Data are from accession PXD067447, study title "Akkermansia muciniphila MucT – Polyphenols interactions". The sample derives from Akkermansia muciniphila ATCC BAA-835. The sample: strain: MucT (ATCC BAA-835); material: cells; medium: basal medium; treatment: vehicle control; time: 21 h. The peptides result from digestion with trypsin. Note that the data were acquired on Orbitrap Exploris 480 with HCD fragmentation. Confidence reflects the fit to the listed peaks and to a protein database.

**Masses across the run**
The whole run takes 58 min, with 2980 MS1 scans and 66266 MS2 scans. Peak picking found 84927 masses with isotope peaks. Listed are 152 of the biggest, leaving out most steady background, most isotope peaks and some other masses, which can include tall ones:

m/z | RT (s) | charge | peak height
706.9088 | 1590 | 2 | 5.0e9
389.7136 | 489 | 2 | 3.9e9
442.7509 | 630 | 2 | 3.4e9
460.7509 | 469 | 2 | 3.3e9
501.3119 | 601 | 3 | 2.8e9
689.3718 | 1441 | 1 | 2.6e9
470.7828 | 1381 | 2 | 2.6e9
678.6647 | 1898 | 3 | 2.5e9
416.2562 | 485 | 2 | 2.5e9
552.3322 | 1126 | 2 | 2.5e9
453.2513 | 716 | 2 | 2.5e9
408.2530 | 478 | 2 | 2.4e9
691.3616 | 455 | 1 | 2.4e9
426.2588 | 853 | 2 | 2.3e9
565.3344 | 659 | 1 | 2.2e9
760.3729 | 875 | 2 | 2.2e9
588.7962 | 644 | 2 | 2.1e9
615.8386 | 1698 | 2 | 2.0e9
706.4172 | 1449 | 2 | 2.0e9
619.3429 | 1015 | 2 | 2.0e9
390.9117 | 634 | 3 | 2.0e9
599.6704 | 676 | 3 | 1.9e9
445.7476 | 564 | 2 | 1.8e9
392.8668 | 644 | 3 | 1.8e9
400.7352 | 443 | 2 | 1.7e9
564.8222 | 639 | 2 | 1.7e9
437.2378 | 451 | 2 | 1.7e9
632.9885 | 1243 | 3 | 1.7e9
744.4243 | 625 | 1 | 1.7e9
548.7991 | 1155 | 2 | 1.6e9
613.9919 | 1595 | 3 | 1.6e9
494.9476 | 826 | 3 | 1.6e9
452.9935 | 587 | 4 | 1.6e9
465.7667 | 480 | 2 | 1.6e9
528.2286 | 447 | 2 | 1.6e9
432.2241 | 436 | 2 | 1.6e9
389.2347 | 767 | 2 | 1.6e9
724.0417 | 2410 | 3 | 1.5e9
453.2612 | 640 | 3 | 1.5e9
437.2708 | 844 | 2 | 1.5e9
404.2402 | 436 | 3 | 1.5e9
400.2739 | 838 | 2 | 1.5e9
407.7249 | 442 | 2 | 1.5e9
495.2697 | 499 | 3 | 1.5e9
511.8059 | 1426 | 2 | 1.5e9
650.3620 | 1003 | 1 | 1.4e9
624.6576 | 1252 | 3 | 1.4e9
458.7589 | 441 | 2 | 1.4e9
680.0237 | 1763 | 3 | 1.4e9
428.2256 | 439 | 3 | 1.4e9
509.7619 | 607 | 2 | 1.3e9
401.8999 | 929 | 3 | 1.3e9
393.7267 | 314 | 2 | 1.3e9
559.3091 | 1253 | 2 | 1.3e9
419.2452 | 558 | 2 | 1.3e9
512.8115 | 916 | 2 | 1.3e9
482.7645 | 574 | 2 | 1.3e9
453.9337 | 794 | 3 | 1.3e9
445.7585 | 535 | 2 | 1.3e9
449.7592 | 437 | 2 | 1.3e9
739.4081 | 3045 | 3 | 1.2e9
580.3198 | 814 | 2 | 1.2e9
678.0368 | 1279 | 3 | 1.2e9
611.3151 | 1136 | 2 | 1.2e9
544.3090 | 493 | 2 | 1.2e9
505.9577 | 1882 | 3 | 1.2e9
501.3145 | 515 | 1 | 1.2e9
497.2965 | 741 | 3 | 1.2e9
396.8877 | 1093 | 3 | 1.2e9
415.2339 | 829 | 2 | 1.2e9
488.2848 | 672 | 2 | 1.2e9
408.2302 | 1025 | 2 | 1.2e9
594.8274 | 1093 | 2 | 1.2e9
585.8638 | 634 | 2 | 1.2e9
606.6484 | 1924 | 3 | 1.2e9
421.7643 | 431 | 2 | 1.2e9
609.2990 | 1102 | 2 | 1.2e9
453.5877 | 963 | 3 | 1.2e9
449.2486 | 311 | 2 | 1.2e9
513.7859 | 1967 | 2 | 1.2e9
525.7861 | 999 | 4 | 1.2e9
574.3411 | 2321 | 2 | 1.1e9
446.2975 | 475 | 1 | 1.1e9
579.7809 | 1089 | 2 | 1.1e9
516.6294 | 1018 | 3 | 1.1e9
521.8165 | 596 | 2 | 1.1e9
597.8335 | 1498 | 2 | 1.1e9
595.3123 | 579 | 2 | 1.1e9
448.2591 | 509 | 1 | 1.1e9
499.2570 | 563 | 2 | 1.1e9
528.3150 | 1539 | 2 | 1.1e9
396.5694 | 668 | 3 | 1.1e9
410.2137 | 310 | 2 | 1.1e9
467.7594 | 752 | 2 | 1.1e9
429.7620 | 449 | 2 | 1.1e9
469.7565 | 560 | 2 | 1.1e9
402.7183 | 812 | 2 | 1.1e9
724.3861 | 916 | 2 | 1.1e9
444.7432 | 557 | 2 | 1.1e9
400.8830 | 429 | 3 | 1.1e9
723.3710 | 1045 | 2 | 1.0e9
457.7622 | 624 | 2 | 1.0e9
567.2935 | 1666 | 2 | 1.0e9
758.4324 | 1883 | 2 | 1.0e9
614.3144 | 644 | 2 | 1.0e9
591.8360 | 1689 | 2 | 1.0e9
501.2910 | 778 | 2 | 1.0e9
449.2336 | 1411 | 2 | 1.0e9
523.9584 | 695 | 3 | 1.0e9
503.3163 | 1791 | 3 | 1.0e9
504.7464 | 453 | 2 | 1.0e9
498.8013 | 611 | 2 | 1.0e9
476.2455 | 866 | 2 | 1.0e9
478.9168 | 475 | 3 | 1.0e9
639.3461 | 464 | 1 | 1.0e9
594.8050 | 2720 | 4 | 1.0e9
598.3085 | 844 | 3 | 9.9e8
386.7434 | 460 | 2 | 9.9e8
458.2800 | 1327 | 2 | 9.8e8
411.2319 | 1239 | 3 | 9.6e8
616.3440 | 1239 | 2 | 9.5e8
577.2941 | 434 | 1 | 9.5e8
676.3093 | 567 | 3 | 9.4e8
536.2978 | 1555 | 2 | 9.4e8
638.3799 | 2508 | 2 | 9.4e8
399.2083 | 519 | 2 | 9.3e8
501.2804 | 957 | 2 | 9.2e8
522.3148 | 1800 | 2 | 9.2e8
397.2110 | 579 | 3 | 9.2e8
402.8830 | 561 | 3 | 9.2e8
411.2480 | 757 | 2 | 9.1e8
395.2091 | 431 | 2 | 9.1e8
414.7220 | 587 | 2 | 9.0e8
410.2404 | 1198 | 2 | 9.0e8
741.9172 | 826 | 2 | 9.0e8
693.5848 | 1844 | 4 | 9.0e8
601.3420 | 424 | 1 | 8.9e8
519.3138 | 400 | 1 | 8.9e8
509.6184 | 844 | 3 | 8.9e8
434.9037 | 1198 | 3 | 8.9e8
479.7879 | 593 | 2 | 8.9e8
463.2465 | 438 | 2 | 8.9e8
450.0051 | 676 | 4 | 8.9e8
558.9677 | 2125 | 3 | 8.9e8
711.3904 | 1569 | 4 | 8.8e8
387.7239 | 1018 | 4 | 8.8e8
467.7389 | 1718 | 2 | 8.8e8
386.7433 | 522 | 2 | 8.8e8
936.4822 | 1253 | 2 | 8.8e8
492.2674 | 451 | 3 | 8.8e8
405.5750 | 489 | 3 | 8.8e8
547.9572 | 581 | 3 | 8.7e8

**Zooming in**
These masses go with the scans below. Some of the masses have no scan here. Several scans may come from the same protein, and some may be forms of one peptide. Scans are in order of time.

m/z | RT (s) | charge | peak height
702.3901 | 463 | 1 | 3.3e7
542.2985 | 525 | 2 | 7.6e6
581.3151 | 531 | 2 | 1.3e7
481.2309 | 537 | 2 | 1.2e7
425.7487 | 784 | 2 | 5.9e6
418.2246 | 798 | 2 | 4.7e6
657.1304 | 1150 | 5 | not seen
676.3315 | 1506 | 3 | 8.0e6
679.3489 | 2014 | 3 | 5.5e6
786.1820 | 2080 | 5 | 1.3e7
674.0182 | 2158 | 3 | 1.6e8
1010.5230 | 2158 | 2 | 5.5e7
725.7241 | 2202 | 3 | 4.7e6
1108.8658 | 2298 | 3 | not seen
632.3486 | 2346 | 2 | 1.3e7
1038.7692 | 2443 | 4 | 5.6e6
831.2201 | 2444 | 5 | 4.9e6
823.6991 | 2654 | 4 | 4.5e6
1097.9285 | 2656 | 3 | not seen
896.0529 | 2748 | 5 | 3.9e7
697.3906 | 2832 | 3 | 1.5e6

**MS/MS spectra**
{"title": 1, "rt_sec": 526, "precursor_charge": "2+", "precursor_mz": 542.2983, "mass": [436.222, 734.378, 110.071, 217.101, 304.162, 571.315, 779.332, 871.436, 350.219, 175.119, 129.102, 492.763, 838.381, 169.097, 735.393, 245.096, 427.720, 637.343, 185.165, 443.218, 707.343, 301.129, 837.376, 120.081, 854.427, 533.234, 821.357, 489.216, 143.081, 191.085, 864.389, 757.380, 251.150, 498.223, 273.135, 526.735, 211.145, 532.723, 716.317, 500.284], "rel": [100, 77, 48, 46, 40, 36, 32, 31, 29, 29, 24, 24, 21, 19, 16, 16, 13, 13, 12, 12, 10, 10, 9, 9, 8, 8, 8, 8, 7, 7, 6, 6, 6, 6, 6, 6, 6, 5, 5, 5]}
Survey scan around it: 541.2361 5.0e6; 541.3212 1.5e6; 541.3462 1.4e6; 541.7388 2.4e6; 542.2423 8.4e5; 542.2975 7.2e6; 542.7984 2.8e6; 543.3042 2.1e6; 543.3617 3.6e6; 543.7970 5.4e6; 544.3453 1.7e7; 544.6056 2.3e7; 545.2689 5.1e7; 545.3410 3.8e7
Assigned peaks: {"y1 +R": 175.119, "y3 +MH": 443.218, "y4 +K": 571.315, "y5 +Y": 734.378, "y6 +H": 871.436, "y6^2": 436.222, "y7^2 +L": 492.763, "b3 +VLH": 350.219, "a2": 185.165, "LH internal": 251.150, "HY-28 internal": 273.135, "HY internal": 301.129, "Imm-H": 110.071}
Candidate peptides:
* VLHYKMHR: 99%
From: Transcriptional regulator, NifA subfamily, Fis Family (Amuc_0366, B2UMZ9)

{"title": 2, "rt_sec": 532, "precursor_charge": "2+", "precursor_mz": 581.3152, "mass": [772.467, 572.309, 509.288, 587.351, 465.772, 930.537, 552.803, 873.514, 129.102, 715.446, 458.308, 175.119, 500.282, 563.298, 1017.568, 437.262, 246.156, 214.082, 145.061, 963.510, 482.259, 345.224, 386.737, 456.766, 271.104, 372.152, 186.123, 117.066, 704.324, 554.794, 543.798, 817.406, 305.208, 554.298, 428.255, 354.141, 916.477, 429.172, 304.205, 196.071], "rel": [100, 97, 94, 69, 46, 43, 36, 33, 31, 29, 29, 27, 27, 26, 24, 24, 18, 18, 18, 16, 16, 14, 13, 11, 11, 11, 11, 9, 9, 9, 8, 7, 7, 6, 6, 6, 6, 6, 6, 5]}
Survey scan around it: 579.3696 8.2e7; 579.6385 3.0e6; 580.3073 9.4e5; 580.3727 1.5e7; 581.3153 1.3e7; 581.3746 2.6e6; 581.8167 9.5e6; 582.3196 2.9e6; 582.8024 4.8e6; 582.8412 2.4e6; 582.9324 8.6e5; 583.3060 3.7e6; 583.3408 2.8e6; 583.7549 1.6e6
Assigned peaks: {"y1 +R": 175.119, "y2 +A": 246.156, "y3 +V": 345.224, "y4 +L": 458.308, "y5 +E": 587.351, "y6 +K": 715.446, "y7 +G": 772.467, "y7^2": 386.737, "y8 +T": 873.514, "y8^2": 437.262, "y9 +G": 930.537, "y9^2": 465.772, "y10 +S": 1017.568, "y10^2": 509.288, "y11^2 +S": 552.803, "b2 +GS": 145.061, "b8": 704.324, "b9 +L": 817.406, "b10 +V": 916.477, "y8-18^2": 428.255, "y9-18^2": 456.766, "y10-18^2": 500.282, "y11-18^2": 543.798, "b3-18": 214.082, "b4-18": 271.104, "b5-18": 372.152, "b6-18": 429.172, "a2": 117.066, "parent-18^2": 572.309, "GK internal": 186.123}
Candidate peptides:
* GSSGTGKELVAR: 99%
From: Transcriptional regulator, NifA subfamily, Fis Family (Amuc_0366, B2UMZ9)

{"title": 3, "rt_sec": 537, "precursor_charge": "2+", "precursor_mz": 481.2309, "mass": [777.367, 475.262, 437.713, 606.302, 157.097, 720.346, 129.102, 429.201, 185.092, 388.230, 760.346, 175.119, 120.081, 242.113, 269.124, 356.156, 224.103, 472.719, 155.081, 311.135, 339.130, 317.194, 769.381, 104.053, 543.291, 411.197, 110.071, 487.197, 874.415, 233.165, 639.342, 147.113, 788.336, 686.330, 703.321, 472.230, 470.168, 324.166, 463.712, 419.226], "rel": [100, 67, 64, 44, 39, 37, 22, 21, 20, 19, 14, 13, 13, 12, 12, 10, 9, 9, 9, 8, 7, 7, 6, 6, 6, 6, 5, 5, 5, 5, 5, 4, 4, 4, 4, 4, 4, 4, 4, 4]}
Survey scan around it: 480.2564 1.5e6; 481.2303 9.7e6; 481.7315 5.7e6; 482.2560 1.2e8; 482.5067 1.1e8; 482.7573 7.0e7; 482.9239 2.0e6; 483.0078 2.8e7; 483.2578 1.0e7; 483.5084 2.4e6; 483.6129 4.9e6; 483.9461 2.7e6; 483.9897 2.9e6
Assigned peaks: {"y1 +R": 175.119, "y3 +AA": 317.194, "y4 +A": 388.230, "y5 +S": 475.262, "y6 +M": 606.302, "y7 +N": 720.346, "y8 +G": 777.367, "y9 +P": 874.415, "y9^2": 437.713, "b2 +SP": 185.092, "b3 +G": 242.113, "b4 +N": 356.156, "b5 +M": 487.197, "y7-17": 703.321, "y8-17": 760.346, "y9-17^2": 429.201, "b3-18": 224.103, "b4-17": 339.130, "b5-17": 470.168, "a2": 157.097, "parent-17^2": 472.719, "PG internal": 155.081, "PGN internal": 269.124, "Imm-M": 104.053}
Candidate peptides:
* SPGNMSAAAR: 99%
From: Transcriptional regulator, NifA subfamily, Fis Family (Amuc_0366, B2UMZ9)

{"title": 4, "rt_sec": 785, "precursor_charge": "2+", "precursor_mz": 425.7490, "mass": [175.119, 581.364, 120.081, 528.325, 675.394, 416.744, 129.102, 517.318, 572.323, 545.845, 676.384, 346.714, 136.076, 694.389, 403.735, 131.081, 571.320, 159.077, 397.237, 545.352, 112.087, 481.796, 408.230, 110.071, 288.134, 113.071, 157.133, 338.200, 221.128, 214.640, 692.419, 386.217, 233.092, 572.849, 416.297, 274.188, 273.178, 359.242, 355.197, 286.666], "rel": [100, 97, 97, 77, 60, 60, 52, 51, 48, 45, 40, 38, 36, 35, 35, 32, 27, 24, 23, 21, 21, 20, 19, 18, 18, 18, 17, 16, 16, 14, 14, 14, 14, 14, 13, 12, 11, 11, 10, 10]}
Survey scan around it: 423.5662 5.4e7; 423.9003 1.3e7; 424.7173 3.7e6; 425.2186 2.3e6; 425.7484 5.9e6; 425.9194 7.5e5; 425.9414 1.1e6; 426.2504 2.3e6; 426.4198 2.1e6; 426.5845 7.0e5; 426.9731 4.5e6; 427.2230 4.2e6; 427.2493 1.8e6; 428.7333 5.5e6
Assigned peaks: {"y1 +R": 175.119, "y4 +TIR": 545.352, "y4^2": 273.178, "y5 +F": 692.419, "y5^2": 346.714, "y6^2 +T": 397.237, "b2 +GT": 159.077, "y4-17": 528.325, "y5-17": 675.394, "y5-17^2": 338.200, "b3-18": 288.134, "a2": 131.081, "parent-18^2": 416.744, "Imm-R-17": 112.087, "Imm-F": 120.081}
Candidate peptides:
* GTFTIRR: 99%
From: Transcriptional regulator, NifA subfamily, Fis Family (Amuc_0366, B2UMZ9)

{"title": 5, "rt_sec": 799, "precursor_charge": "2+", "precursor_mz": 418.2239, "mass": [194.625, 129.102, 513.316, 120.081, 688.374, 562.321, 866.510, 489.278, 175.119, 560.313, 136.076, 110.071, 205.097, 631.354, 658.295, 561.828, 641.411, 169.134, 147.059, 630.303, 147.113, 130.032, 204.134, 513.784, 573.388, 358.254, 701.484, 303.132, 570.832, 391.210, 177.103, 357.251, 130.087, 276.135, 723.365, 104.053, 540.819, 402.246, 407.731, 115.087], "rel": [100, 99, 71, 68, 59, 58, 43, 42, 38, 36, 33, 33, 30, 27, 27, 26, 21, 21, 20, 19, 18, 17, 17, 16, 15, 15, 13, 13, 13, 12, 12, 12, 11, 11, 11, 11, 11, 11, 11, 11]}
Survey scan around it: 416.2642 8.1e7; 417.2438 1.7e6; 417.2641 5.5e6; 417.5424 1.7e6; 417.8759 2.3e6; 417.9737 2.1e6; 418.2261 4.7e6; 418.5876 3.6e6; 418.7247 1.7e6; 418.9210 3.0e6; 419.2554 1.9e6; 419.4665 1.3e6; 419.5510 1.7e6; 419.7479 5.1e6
Assigned peaks: {"y1 +R": 175.119, "y4 +GGI": 402.246, "y5 +S": 489.278, "y6 +A": 560.313, "y7 +A": 631.354, "y8 +G": 688.374, "b2 +FG": 205.097, "b3 +A": 276.135, "a2": 177.103, "Imm-F": 120.081}
Candidate peptides:
* FGAASGGIR: 99%
From: ATP-grasp domain-containing protein (Amuc_0730, B2UQ32)

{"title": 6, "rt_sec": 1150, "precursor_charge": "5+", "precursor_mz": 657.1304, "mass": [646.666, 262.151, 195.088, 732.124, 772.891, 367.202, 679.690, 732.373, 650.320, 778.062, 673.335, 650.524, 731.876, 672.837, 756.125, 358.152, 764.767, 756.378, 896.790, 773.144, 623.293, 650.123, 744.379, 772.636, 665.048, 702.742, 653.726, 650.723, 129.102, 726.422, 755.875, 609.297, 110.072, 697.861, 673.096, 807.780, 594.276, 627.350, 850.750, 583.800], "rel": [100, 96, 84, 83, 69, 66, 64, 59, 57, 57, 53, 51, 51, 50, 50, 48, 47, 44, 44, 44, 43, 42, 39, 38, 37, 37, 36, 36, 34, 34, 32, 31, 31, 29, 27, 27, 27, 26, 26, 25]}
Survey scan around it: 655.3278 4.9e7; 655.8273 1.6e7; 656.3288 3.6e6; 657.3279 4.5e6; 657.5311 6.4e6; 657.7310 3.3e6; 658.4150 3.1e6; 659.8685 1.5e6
Assigned peaks: {"y2 +SR": 262.151, "y6^2": 367.202, "y17^3": 646.666, "y18^3 +V": 679.690, "y20^3 +GH": 744.379, "y21^3 +T": 778.062, "y25^3": 896.790, "b2 +GH": 195.088, "b3 +Y": 358.152, "b5 +HV": 594.276, "b12^2": 623.293, "parent-17^5": 653.726, "Imm-H": 110.072}
Candidate peptides:
* GHYHVGEGITGHVAETGRPHVIEDISRDSR: 90%
From: Transcriptional regulator, NifA subfamily, Fis Family (Amuc_0366, B2UMZ9)

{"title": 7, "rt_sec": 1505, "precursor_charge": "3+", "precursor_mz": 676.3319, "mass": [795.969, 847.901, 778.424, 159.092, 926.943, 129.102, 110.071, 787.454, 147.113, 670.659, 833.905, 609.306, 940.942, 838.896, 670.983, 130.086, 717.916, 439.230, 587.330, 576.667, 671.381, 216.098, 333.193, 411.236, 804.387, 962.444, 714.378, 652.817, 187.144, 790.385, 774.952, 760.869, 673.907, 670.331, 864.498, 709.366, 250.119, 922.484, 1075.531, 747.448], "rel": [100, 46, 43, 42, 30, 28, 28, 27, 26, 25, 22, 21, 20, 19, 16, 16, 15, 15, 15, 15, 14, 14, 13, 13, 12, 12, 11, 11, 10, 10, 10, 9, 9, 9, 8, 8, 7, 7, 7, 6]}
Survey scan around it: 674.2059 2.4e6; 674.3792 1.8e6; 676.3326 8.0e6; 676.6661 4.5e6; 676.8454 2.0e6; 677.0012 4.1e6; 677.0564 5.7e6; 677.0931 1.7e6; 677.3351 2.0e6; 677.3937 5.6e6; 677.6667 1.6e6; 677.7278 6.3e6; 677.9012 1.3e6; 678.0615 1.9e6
Assigned peaks: {"y1 +K": 147.113, "y2 +W": 333.193, "y16^2": 833.905, "b12^2": 609.306, "b13^2 +S": 652.817, "b14^2 +I": 709.366, "b15^2 +C": 760.869, "b16^2 +S": 804.387, "b17^2 +S": 847.901, "b18^2 +W": 940.942, "y1-18": 129.102, "y1-17": 130.086, "y18-18^2": 926.943, "b17-18^2": 838.896, "parent-18^3": 670.331, "parent-17^3": 670.659, "ASG internal": 216.098, "Imm-W": 159.092}
Candidate peptides:
* RFGAASGGIREDSICSSWK: 90%
From: ATP-grasp domain-containing protein (Amuc_0730, B2UQ32)

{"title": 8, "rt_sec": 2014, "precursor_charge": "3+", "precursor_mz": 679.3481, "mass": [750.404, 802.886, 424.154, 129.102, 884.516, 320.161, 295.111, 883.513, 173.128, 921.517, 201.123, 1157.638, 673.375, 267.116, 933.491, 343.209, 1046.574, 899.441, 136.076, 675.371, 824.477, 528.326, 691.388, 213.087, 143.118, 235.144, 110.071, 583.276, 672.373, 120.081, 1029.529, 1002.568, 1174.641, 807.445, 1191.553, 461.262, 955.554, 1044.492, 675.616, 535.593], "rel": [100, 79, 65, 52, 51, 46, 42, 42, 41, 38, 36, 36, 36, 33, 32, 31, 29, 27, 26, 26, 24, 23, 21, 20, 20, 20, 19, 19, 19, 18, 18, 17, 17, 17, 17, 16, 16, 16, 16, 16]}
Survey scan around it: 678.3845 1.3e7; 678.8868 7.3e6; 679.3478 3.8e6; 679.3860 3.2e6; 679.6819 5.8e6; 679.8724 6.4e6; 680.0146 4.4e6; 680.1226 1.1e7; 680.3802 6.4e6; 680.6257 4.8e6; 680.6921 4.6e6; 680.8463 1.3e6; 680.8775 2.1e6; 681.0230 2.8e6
Assigned peaks: {"y3 +PAR": 343.209, "y5 +GK": 528.326, "y6 +Y": 691.388, "y8 +NQ": 933.491, "y9 +L": 1046.574, "y10 +Q": 1174.641, "y13^2 +PDI": 750.404, "b2 +M[+15.9949]F": 295.111, "b3 +E": 424.154, "a2": 267.116, "Imm-F": 120.081, "Imm-Y": 136.076}
Candidate peptides:
* M[+15.9949]FEIPDIQLNQYGKPAR: 99%
From: ATP-grasp domain-containing protein (Amuc_0730, B2UQ32)

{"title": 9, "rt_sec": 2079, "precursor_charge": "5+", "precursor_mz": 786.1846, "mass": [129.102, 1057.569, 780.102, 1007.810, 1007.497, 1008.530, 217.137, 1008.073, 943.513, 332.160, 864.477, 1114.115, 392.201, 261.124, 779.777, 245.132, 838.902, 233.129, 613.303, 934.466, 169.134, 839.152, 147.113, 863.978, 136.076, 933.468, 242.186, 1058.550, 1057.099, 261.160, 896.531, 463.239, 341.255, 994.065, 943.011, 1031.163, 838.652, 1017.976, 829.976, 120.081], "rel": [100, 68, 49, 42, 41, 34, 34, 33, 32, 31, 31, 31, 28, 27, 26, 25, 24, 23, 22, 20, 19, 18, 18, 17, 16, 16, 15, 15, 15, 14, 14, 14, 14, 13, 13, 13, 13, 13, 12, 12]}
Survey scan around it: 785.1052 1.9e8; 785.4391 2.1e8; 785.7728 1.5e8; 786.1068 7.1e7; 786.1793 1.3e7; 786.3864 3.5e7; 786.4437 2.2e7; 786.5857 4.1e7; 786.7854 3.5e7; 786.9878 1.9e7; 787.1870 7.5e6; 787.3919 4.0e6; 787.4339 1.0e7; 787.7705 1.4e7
Assigned peaks: {"y1 +K": 147.113, "y9^2": 613.303, "y17^2": 1017.976, "y27^3": 1031.163, "b2 +IM": 245.132, "b3 +F": 392.201, "y1-18": 129.102, "a2": 217.137, "APY internal": 332.160, "MFLA internal": 463.239, "Imm-F": 120.081, "Imm-Y": 136.076}
Candidate peptides:
* IMFLAPYAPDAPDFSKKPYTGNGGYPQYHYNIYK: 60%
* something else: 40%
From: ATP-grasp domain-containing protein (Amuc_0730, B2UQ32), if the peptide is right

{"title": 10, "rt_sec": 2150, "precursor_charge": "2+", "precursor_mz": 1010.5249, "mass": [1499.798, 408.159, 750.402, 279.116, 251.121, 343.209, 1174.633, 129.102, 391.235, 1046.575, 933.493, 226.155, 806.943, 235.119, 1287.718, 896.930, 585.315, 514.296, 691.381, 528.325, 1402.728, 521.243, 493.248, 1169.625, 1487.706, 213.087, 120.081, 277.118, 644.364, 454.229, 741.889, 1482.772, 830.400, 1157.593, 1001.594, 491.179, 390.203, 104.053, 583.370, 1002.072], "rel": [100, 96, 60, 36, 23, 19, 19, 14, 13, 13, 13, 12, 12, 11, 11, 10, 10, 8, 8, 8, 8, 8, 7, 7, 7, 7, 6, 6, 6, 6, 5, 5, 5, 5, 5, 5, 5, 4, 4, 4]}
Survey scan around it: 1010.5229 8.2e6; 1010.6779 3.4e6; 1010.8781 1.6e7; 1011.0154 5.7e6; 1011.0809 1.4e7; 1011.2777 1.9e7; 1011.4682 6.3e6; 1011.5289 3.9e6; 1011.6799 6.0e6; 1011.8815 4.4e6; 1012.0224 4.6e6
Against scan 8, the neutral mass is about 15.99 Da lighter. Recurring here: that scan's y3, y5, y8, y9, y10 and y13^2. Moved by the same mass: scan 8's b2 to 279.116, b3 to 408.159.
Assigned peaks: {"y3 +PAR": 343.209, "y5 +GK": 528.325, "y8 +NQY": 933.493, "y9 +L": 1046.575, "y10 +Q": 1174.633, "y11 +I": 1287.718, "y11^2": 644.364, "y13 +PD": 1499.798, "y13^2": 750.402, "y14^2 +I": 806.943, "b2 +MF": 279.116, "b3 +E": 408.159, "b4 +I": 521.243, "y13-17": 1482.772, "y13-17^2": 741.889, "a2": 251.121, "a4": 493.248, "PD internal": 213.087, "KP internal": 226.155, "FE internal": 277.118, "FEI internal": 390.203, "PDIQ internal": 454.229, "Imm-M": 104.053, "Imm-F": 120.081}
Candidate peptides:
* MFEIPDIQLNQYGKPAR: 99%
From: ATP-grasp domain-containing protein (Amuc_0730, B2UQ32)

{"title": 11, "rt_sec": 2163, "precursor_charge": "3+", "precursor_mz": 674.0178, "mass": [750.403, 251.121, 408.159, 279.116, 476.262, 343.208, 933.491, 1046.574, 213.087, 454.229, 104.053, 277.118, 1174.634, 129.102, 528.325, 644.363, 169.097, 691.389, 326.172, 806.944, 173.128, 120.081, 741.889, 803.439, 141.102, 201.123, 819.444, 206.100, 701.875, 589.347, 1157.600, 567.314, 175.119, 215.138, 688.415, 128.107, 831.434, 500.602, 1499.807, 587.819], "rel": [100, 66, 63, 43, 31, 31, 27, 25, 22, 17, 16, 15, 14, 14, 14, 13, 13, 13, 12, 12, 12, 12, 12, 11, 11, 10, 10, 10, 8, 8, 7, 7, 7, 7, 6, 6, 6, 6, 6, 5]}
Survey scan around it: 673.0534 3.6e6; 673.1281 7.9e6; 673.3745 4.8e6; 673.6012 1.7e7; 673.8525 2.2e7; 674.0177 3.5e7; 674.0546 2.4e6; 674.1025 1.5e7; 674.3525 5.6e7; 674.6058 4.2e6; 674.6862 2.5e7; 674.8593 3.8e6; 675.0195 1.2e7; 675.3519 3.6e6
Same neutral mass as scan 10, at another charge and at about the same time. Shared peaks include that scan's y5, y8, y9, y10, y11^2, y13, y13^2 and y14^2.
Assigned peaks: {"y1 +R": 175.119, "y3 +PA": 343.208, "y5 +GK": 528.325, "y6 +Y": 691.389, "y7 +Q": 819.444, "y8 +N": 933.491, "y9 +L": 1046.574, "y10 +Q": 1174.634, "y10^2": 587.819, "y11^2 +I": 644.363, "y12^2 +D": 701.875, "y13 +P": 1499.807, "y13^2": 750.403, "y14^2 +I": 806.944, "b2 +MF": 279.116, "b3 +E": 408.159, "y10-17": 1157.600, "y13-17^2": 741.889, "a2": 251.121, "PA-28 internal": 141.102, "PA internal": 169.097, "PD internal": 213.087, "FE internal": 277.118, "IPD internal": 326.172, "PDIQ internal": 454.229, "PDIQL internal": 567.314, "Imm-M": 104.053, "Imm-F": 120.081}
Candidate peptides:
* MFEIPDIQLNQYGKPAR: 99%
From: ATP-grasp domain-containing protein (Amuc_0730, B2UQ32)

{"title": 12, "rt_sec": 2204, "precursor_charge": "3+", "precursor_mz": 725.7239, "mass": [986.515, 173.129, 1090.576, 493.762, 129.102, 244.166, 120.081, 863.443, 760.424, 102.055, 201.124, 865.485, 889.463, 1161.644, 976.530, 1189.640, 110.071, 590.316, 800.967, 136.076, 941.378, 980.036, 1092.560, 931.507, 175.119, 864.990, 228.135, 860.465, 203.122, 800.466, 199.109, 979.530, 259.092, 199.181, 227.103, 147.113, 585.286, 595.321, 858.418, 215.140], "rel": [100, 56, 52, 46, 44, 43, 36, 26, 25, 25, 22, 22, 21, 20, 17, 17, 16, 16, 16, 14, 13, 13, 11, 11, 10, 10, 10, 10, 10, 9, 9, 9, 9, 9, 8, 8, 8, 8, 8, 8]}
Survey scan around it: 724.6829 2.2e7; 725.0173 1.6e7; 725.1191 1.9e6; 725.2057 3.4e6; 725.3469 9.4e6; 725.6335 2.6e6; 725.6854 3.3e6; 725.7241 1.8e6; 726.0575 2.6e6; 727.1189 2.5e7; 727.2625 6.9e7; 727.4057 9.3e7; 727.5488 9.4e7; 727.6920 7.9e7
Assigned peaks: {"y1 +K": 147.113, "y6": 590.316, "y8 +GI": 760.424, "y9 +E": 889.463, "y10 +P": 986.515, "y10^2": 493.762, "b7": 863.443, "b8 +L": 976.530, "b9 +N": 1090.576, "b10 +V": 1189.640, "b10^2": 595.321, "y1-18": 129.102, "a2": 203.122, "a10": 1161.644, "SL-28 internal": 173.129, "PE-28 internal": 199.109, "SL internal": 201.124, "PE internal": 227.103, "LN internal": 228.135, "Imm-E": 102.055, "Imm-F": 120.081}
Candidate peptides:
* MVFRSLELNVPEGIGLSGEK: 90%
From: ATP-grasp domain-containing protein (Amuc_0730, B2UQ32)

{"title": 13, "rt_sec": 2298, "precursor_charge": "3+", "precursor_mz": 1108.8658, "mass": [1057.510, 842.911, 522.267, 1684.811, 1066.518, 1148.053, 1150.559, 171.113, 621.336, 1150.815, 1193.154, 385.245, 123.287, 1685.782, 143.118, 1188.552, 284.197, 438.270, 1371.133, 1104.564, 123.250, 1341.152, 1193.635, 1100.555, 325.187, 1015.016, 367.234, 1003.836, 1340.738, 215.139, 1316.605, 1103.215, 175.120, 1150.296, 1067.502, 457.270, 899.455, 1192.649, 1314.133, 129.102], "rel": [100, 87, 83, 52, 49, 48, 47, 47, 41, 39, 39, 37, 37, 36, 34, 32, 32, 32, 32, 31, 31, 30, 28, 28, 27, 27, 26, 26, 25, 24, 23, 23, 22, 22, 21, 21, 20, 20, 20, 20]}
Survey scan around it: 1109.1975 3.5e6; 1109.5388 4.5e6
Assigned peaks: {"y1 +R": 175.120, "y4 +PYS": 522.267, "y5 +V": 621.336, "y9": 1057.510, "y10 +M": 1188.552, "y11 +Q": 1316.605, "y15": 1684.811, "y15^2": 842.911, "y16^2 +L": 899.455, "y19^2 +GYN": 1066.518, "y20^2 +Y": 1148.053, "y24^2": 1371.133, "b2 +AV": 171.113, "b3 +I": 284.197, "b4 +T": 385.245, "b4-18": 367.234, "b5-18": 438.270, "a2": 143.118, "IT internal": 215.139, "NLP internal": 325.187}
Candidate peptides:
* AVITAQDDCIYGYNLPASLQMPSHDVPYSR: 90%
From: Transcriptional regulator, NifA subfamily, Fis Family (Amuc_0366, B2UMZ9)

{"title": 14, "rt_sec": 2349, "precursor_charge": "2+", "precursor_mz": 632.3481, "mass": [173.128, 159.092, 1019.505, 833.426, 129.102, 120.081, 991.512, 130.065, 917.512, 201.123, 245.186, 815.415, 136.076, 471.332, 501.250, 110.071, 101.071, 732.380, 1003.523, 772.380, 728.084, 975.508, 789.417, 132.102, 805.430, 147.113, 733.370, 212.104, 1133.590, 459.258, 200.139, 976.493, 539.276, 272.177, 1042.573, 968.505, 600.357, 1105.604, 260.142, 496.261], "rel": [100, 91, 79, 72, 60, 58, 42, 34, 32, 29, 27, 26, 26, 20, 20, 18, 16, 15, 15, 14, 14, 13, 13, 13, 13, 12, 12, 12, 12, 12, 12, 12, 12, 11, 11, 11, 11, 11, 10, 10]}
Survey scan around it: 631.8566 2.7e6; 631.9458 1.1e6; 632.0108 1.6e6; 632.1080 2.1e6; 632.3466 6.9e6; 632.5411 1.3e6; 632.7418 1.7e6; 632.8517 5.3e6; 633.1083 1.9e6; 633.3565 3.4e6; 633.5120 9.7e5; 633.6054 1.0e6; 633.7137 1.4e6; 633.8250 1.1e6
Assigned peaks: {"y1 +I": 132.102, "y2 +L": 245.186, "b6": 732.380, "b7 +T": 833.426, "b8 +W": 1019.505, "b7-18": 815.415, "b8-18^2": 501.250, "a2": 200.139, "a7": 805.430, "a8": 991.512, "Imm-Q": 101.071, "Imm-Y": 136.076, "Imm-W": 159.092}
Candidate peptides:
* NLRQYGTWLI: 90%
From: ATP-grasp domain-containing protein (Amuc_0730, B2UQ32)

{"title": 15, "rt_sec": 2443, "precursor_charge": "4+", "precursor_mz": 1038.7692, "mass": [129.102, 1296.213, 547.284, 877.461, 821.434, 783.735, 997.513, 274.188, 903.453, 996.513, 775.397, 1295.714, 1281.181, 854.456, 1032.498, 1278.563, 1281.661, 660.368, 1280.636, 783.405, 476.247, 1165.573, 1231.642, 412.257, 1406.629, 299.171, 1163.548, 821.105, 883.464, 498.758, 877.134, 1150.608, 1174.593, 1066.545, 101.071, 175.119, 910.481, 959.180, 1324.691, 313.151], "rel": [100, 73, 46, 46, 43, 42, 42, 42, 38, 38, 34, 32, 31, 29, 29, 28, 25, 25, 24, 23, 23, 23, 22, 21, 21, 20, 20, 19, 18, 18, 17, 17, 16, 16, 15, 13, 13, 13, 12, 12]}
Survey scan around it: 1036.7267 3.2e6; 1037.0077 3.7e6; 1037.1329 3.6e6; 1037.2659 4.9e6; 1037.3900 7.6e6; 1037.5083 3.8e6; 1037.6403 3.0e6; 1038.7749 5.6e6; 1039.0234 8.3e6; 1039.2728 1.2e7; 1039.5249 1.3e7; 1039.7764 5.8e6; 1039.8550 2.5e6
Assigned peaks: {"y1 +R": 175.119, "y2 +V": 274.188, "y4 +SD": 476.247, "y5 +A": 547.284, "y6 +I": 660.368, "y7 +D": 775.397, "y8 +Q": 903.453, "y9 +E": 1032.498, "y10 +M": 1163.548, "y11 +D": 1278.563, "y12 +Q": 1406.629, "b21^2": 1174.593, "b21^3": 783.405, "b22^3 +L": 821.105, "b3-18": 313.151, "Imm-Q": 101.071, "b21^3 iso1": 783.735, "b22^3 iso1": 821.434}
Candidate peptides:
* SDKPGSIITEDLKLHDHLGYQLVSVQDMEQDIASDVR: 90%
From: ATP-grasp domain-containing protein (Amuc_0730, B2UQ32)

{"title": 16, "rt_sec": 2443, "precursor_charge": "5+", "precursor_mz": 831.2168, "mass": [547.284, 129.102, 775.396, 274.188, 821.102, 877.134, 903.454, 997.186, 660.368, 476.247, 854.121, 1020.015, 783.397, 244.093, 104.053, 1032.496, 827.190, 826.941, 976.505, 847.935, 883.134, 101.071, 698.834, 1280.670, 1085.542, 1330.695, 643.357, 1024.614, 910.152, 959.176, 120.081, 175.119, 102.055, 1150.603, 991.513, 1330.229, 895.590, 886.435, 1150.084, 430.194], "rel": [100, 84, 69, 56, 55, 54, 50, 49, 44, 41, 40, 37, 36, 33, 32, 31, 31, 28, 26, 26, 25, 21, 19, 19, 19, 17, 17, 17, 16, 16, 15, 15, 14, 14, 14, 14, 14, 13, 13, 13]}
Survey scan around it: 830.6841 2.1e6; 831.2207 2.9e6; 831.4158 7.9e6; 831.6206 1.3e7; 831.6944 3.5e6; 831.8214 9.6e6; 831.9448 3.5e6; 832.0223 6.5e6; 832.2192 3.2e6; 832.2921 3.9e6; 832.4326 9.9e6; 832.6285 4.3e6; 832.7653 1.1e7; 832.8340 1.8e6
Same neutral mass as scan 15, in a different charge state and at about the same time. Shared peaks include that scan's y1, y2, y4, y5, y6, y7, y8 and y9.
Assigned peaks: {"y1 +R": 175.119, "y2 +V": 274.188, "y4 +SD": 476.247, "y5 +A": 547.284, "y6 +I": 660.368, "y7 +D": 775.396, "y8 +Q": 903.454, "y9 +E": 1032.496, "b21^3": 783.397, "b22^3 +L": 821.102, "b23^2 +V": 1280.670, "b23^3": 854.121, "b24^3 +S": 883.134, "b27^3 +VQD": 997.186, "y8-17": 886.435, "QD internal": 244.093, "SVQD internal": 430.194, "Imm-Q": 101.071, "Imm-E": 102.055, "Imm-M": 104.053}
Candidate peptides:
* SDKPGSIITEDLKLHDHLGYQLVSVQDMEQDIASDVR: 90%
From: ATP-grasp domain-containing protein (Amuc_0730, B2UQ32)

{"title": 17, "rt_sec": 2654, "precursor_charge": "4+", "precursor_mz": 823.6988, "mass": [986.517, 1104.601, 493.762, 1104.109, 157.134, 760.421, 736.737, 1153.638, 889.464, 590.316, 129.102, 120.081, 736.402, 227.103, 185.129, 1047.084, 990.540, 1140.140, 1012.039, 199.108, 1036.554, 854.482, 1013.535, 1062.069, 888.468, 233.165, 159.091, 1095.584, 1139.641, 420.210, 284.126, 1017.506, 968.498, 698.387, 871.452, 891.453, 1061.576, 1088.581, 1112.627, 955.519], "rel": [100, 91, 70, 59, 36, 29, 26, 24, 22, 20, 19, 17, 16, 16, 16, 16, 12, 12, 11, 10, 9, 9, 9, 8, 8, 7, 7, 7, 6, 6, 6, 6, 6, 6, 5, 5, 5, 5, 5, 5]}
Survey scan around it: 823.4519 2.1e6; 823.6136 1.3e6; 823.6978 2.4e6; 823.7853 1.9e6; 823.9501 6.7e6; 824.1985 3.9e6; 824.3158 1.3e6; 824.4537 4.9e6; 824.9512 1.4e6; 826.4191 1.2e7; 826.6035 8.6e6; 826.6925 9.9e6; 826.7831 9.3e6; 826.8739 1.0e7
Compared with scan 12, the neutral mass is about 1116.62 Da heavier. Recurring here: scan 12's y6, y8, y9, y10 and y10^2. Shifted by that mass, divided by the ion's charge: that scan's b10^2 to 1153.638 (b20^2 here).
Assigned peaks: {"y4": 420.210, "y6 +GL": 590.316, "y8 +GI": 760.421, "y9 +E": 889.464, "y10 +P": 986.517, "y10^2": 493.762, "y28^3": 1036.554, "b2 +AI": 185.129, "b17^2": 990.540, "b18^2 +L": 1047.084, "b18^3": 698.387, "b19^2 +N": 1104.109, "b19^3": 736.402, "b20^2 +V": 1153.638, "y1-18": 129.102, "y10-18": 968.498, "b8-17": 871.452, "b19-17^2": 1095.584, "a2": 157.134, "PE-28 internal": 199.108, "PE internal": 227.103, "PEG internal": 284.126, "Imm-F": 120.081, "b19^3 iso1": 736.737}
Candidate peptides:
* AIAEDKFLTKMVFRSLELNVPEGIGLSGEK: 90%
From: ATP-grasp domain-containing protein (Amuc_0730, B2UQ32)

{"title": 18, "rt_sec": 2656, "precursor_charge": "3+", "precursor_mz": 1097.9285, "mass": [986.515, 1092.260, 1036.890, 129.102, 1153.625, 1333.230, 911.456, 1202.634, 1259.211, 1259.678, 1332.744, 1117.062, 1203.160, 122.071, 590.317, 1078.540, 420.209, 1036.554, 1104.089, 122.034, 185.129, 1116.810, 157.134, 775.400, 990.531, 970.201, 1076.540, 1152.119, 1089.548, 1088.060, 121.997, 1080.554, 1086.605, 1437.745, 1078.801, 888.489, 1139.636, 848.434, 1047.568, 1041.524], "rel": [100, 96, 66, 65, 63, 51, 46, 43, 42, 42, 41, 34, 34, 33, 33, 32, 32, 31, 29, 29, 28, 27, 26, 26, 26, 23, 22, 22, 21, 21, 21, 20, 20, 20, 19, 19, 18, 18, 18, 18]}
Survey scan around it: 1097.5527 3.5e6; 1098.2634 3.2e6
The same neutral mass as scan 17, at another charge and at about the same time. Shared peaks include scan 17's b2, b17^2, b19^2, b20^2, y4, y6, y10 and y28^3.
Assigned peaks: {"y4": 420.209, "y6 +GL": 590.317, "y10": 986.515, "y20^2": 1088.060, "y21^2 +K": 1152.119, "y22^2 +T": 1202.634, "y23^2 +L": 1259.211, "y24^2 +F": 1332.744, "y28^3": 1036.554, "b2 +AI": 185.129, "b7": 775.400, "b8 +L": 888.489, "b17^2": 990.531, "b19^2 +LN": 1104.089, "b20^2 +V": 1153.625, "y1-18": 129.102, "a2": 157.134, "parent-17^3": 1092.260, "y28^3 iso1": 1036.890}
Candidate peptides:
* AIAEDKFLTKMVFRSLELNVPEGIGLSGEK: 90%
From: ATP-grasp domain-containing protein (Amuc_0730, B2UQ32)

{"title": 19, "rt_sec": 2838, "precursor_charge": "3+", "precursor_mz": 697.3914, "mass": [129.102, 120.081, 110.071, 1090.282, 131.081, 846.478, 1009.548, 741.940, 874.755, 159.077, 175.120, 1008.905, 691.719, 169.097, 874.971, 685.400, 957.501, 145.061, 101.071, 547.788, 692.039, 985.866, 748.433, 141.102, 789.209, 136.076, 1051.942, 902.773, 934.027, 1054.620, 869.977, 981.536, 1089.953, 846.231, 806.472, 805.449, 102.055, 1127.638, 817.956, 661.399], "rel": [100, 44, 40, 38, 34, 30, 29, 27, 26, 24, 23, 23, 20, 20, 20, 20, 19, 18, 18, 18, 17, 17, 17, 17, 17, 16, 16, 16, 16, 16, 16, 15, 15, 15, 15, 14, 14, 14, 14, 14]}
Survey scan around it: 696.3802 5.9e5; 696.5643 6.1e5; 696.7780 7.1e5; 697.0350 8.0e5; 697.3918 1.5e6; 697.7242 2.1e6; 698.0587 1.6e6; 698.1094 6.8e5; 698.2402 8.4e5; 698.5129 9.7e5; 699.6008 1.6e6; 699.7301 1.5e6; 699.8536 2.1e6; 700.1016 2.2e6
Assigned peaks: {"y17^2": 981.536, "b9": 957.501, "b10^2 +H": 547.788, "y1-18": 129.102, "b2-17": 169.097, "parent-17^3": 691.719, "Imm-E": 102.055, "Imm-H": 110.071, "Imm-F": 120.081}
Candidate peptides:
* KGDVMLLAEHFLSKFNLK: 60%
* something else: 40%
From: Transcriptional regulator, NifA subfamily, Fis Family (Amuc_0366, B2UMZ9), if the peptide is right

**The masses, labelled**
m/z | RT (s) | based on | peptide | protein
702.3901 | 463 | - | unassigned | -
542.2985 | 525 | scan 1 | VLHYKMHR | Transcriptional regulator, NifA subfamily, Fis Family (B2UMZ9)
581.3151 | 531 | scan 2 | GSSGTGKELVAR | Transcriptional regulator, NifA subfamily, Fis Family (B2UMZ9)
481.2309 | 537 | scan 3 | SPGNMSAAAR | Transcriptional regulator, NifA subfamily, Fis Family (B2UMZ9)
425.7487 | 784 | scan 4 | GTFTIRR | Transcriptional regulator, NifA subfamily, Fis Family (B2UMZ9)
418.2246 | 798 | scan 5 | FGAASGGIR | ATP-grasp domain-containing protein (B2UQ32)
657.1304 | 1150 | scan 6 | GHYHVGEGITGHVAETGRPHVIEDISRDSR | Transcriptional regulator, NifA subfamily, Fis Family (B2UMZ9)
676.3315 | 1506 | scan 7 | RFGAASGGIREDSICSSWK | ATP-grasp domain-containing protein (B2UQ32)
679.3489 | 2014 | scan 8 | M[+15.9949]FEIPDIQLNQYGKPAR | ATP-grasp domain-containing protein (B2UQ32)
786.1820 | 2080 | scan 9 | IMFLAPYAPDAPDFSKKPYTGNGGYPQYHYNIYK (uncertain) | ATP-grasp domain-containing protein (B2UQ32), if the peptide is right
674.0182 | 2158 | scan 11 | MFEIPDIQLNQYGKPAR | ATP-grasp domain-containing protein (B2UQ32)
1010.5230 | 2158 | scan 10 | MFEIPDIQLNQYGKPAR | ATP-grasp domain-containing protein (B2UQ32)
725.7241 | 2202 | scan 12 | MVFRSLELNVPEGIGLSGEK | ATP-grasp domain-containing protein (B2UQ32)
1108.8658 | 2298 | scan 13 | AVITAQDDCIYGYNLPASLQMPSHDVPYSR | Transcriptional regulator, NifA subfamily, Fis Family (B2UMZ9)
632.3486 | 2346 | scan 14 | NLRQYGTWLI | ATP-grasp domain-containing protein (B2UQ32)
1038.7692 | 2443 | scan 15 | SDKPGSIITEDLKLHDHLGYQLVSVQDMEQDIASDVR | ATP-grasp domain-containing protein (B2UQ32)
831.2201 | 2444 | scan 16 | SDKPGSIITEDLKLHDHLGYQLVSVQDMEQDIASDVR | ATP-grasp domain-containing protein (B2UQ32)
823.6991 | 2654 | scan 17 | AIAEDKFLTKMVFRSLELNVPEGIGLSGEK | ATP-grasp domain-containing protein (B2UQ32)
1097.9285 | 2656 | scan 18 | AIAEDKFLTKMVFRSLELNVPEGIGLSGEK | ATP-grasp domain-containing protein (B2UQ32)
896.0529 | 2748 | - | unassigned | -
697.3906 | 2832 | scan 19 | KGDVMLLAEHFLSKFNLK (uncertain) | Transcriptional regulator, NifA subfamily, Fis Family (B2UMZ9), if the peptide is right

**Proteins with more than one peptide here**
- Scans 1, 2, 3, 4, 6 and 13: 6 peptides of Transcriptional regulator, NifA subfamily, Fis Family (Amuc_0366, B2UMZ9). These scans cover residues 48-54, 74-103, 223-234, 422-451, 478-487 and 495-502 of its 508 residues. Scan 19 may belong here too.
- Scans 5, 7, 8, 10, 11, 12, 14, 15, 16, 17 and 18: 7 peptides of ATP-grasp domain-containing protein (Amuc_0730, B2UQ32). These scans cover residues 1-17, 115-144, 161-179, 226-262 and 332-341 of its 341 residues. Scan 9 may belong here too.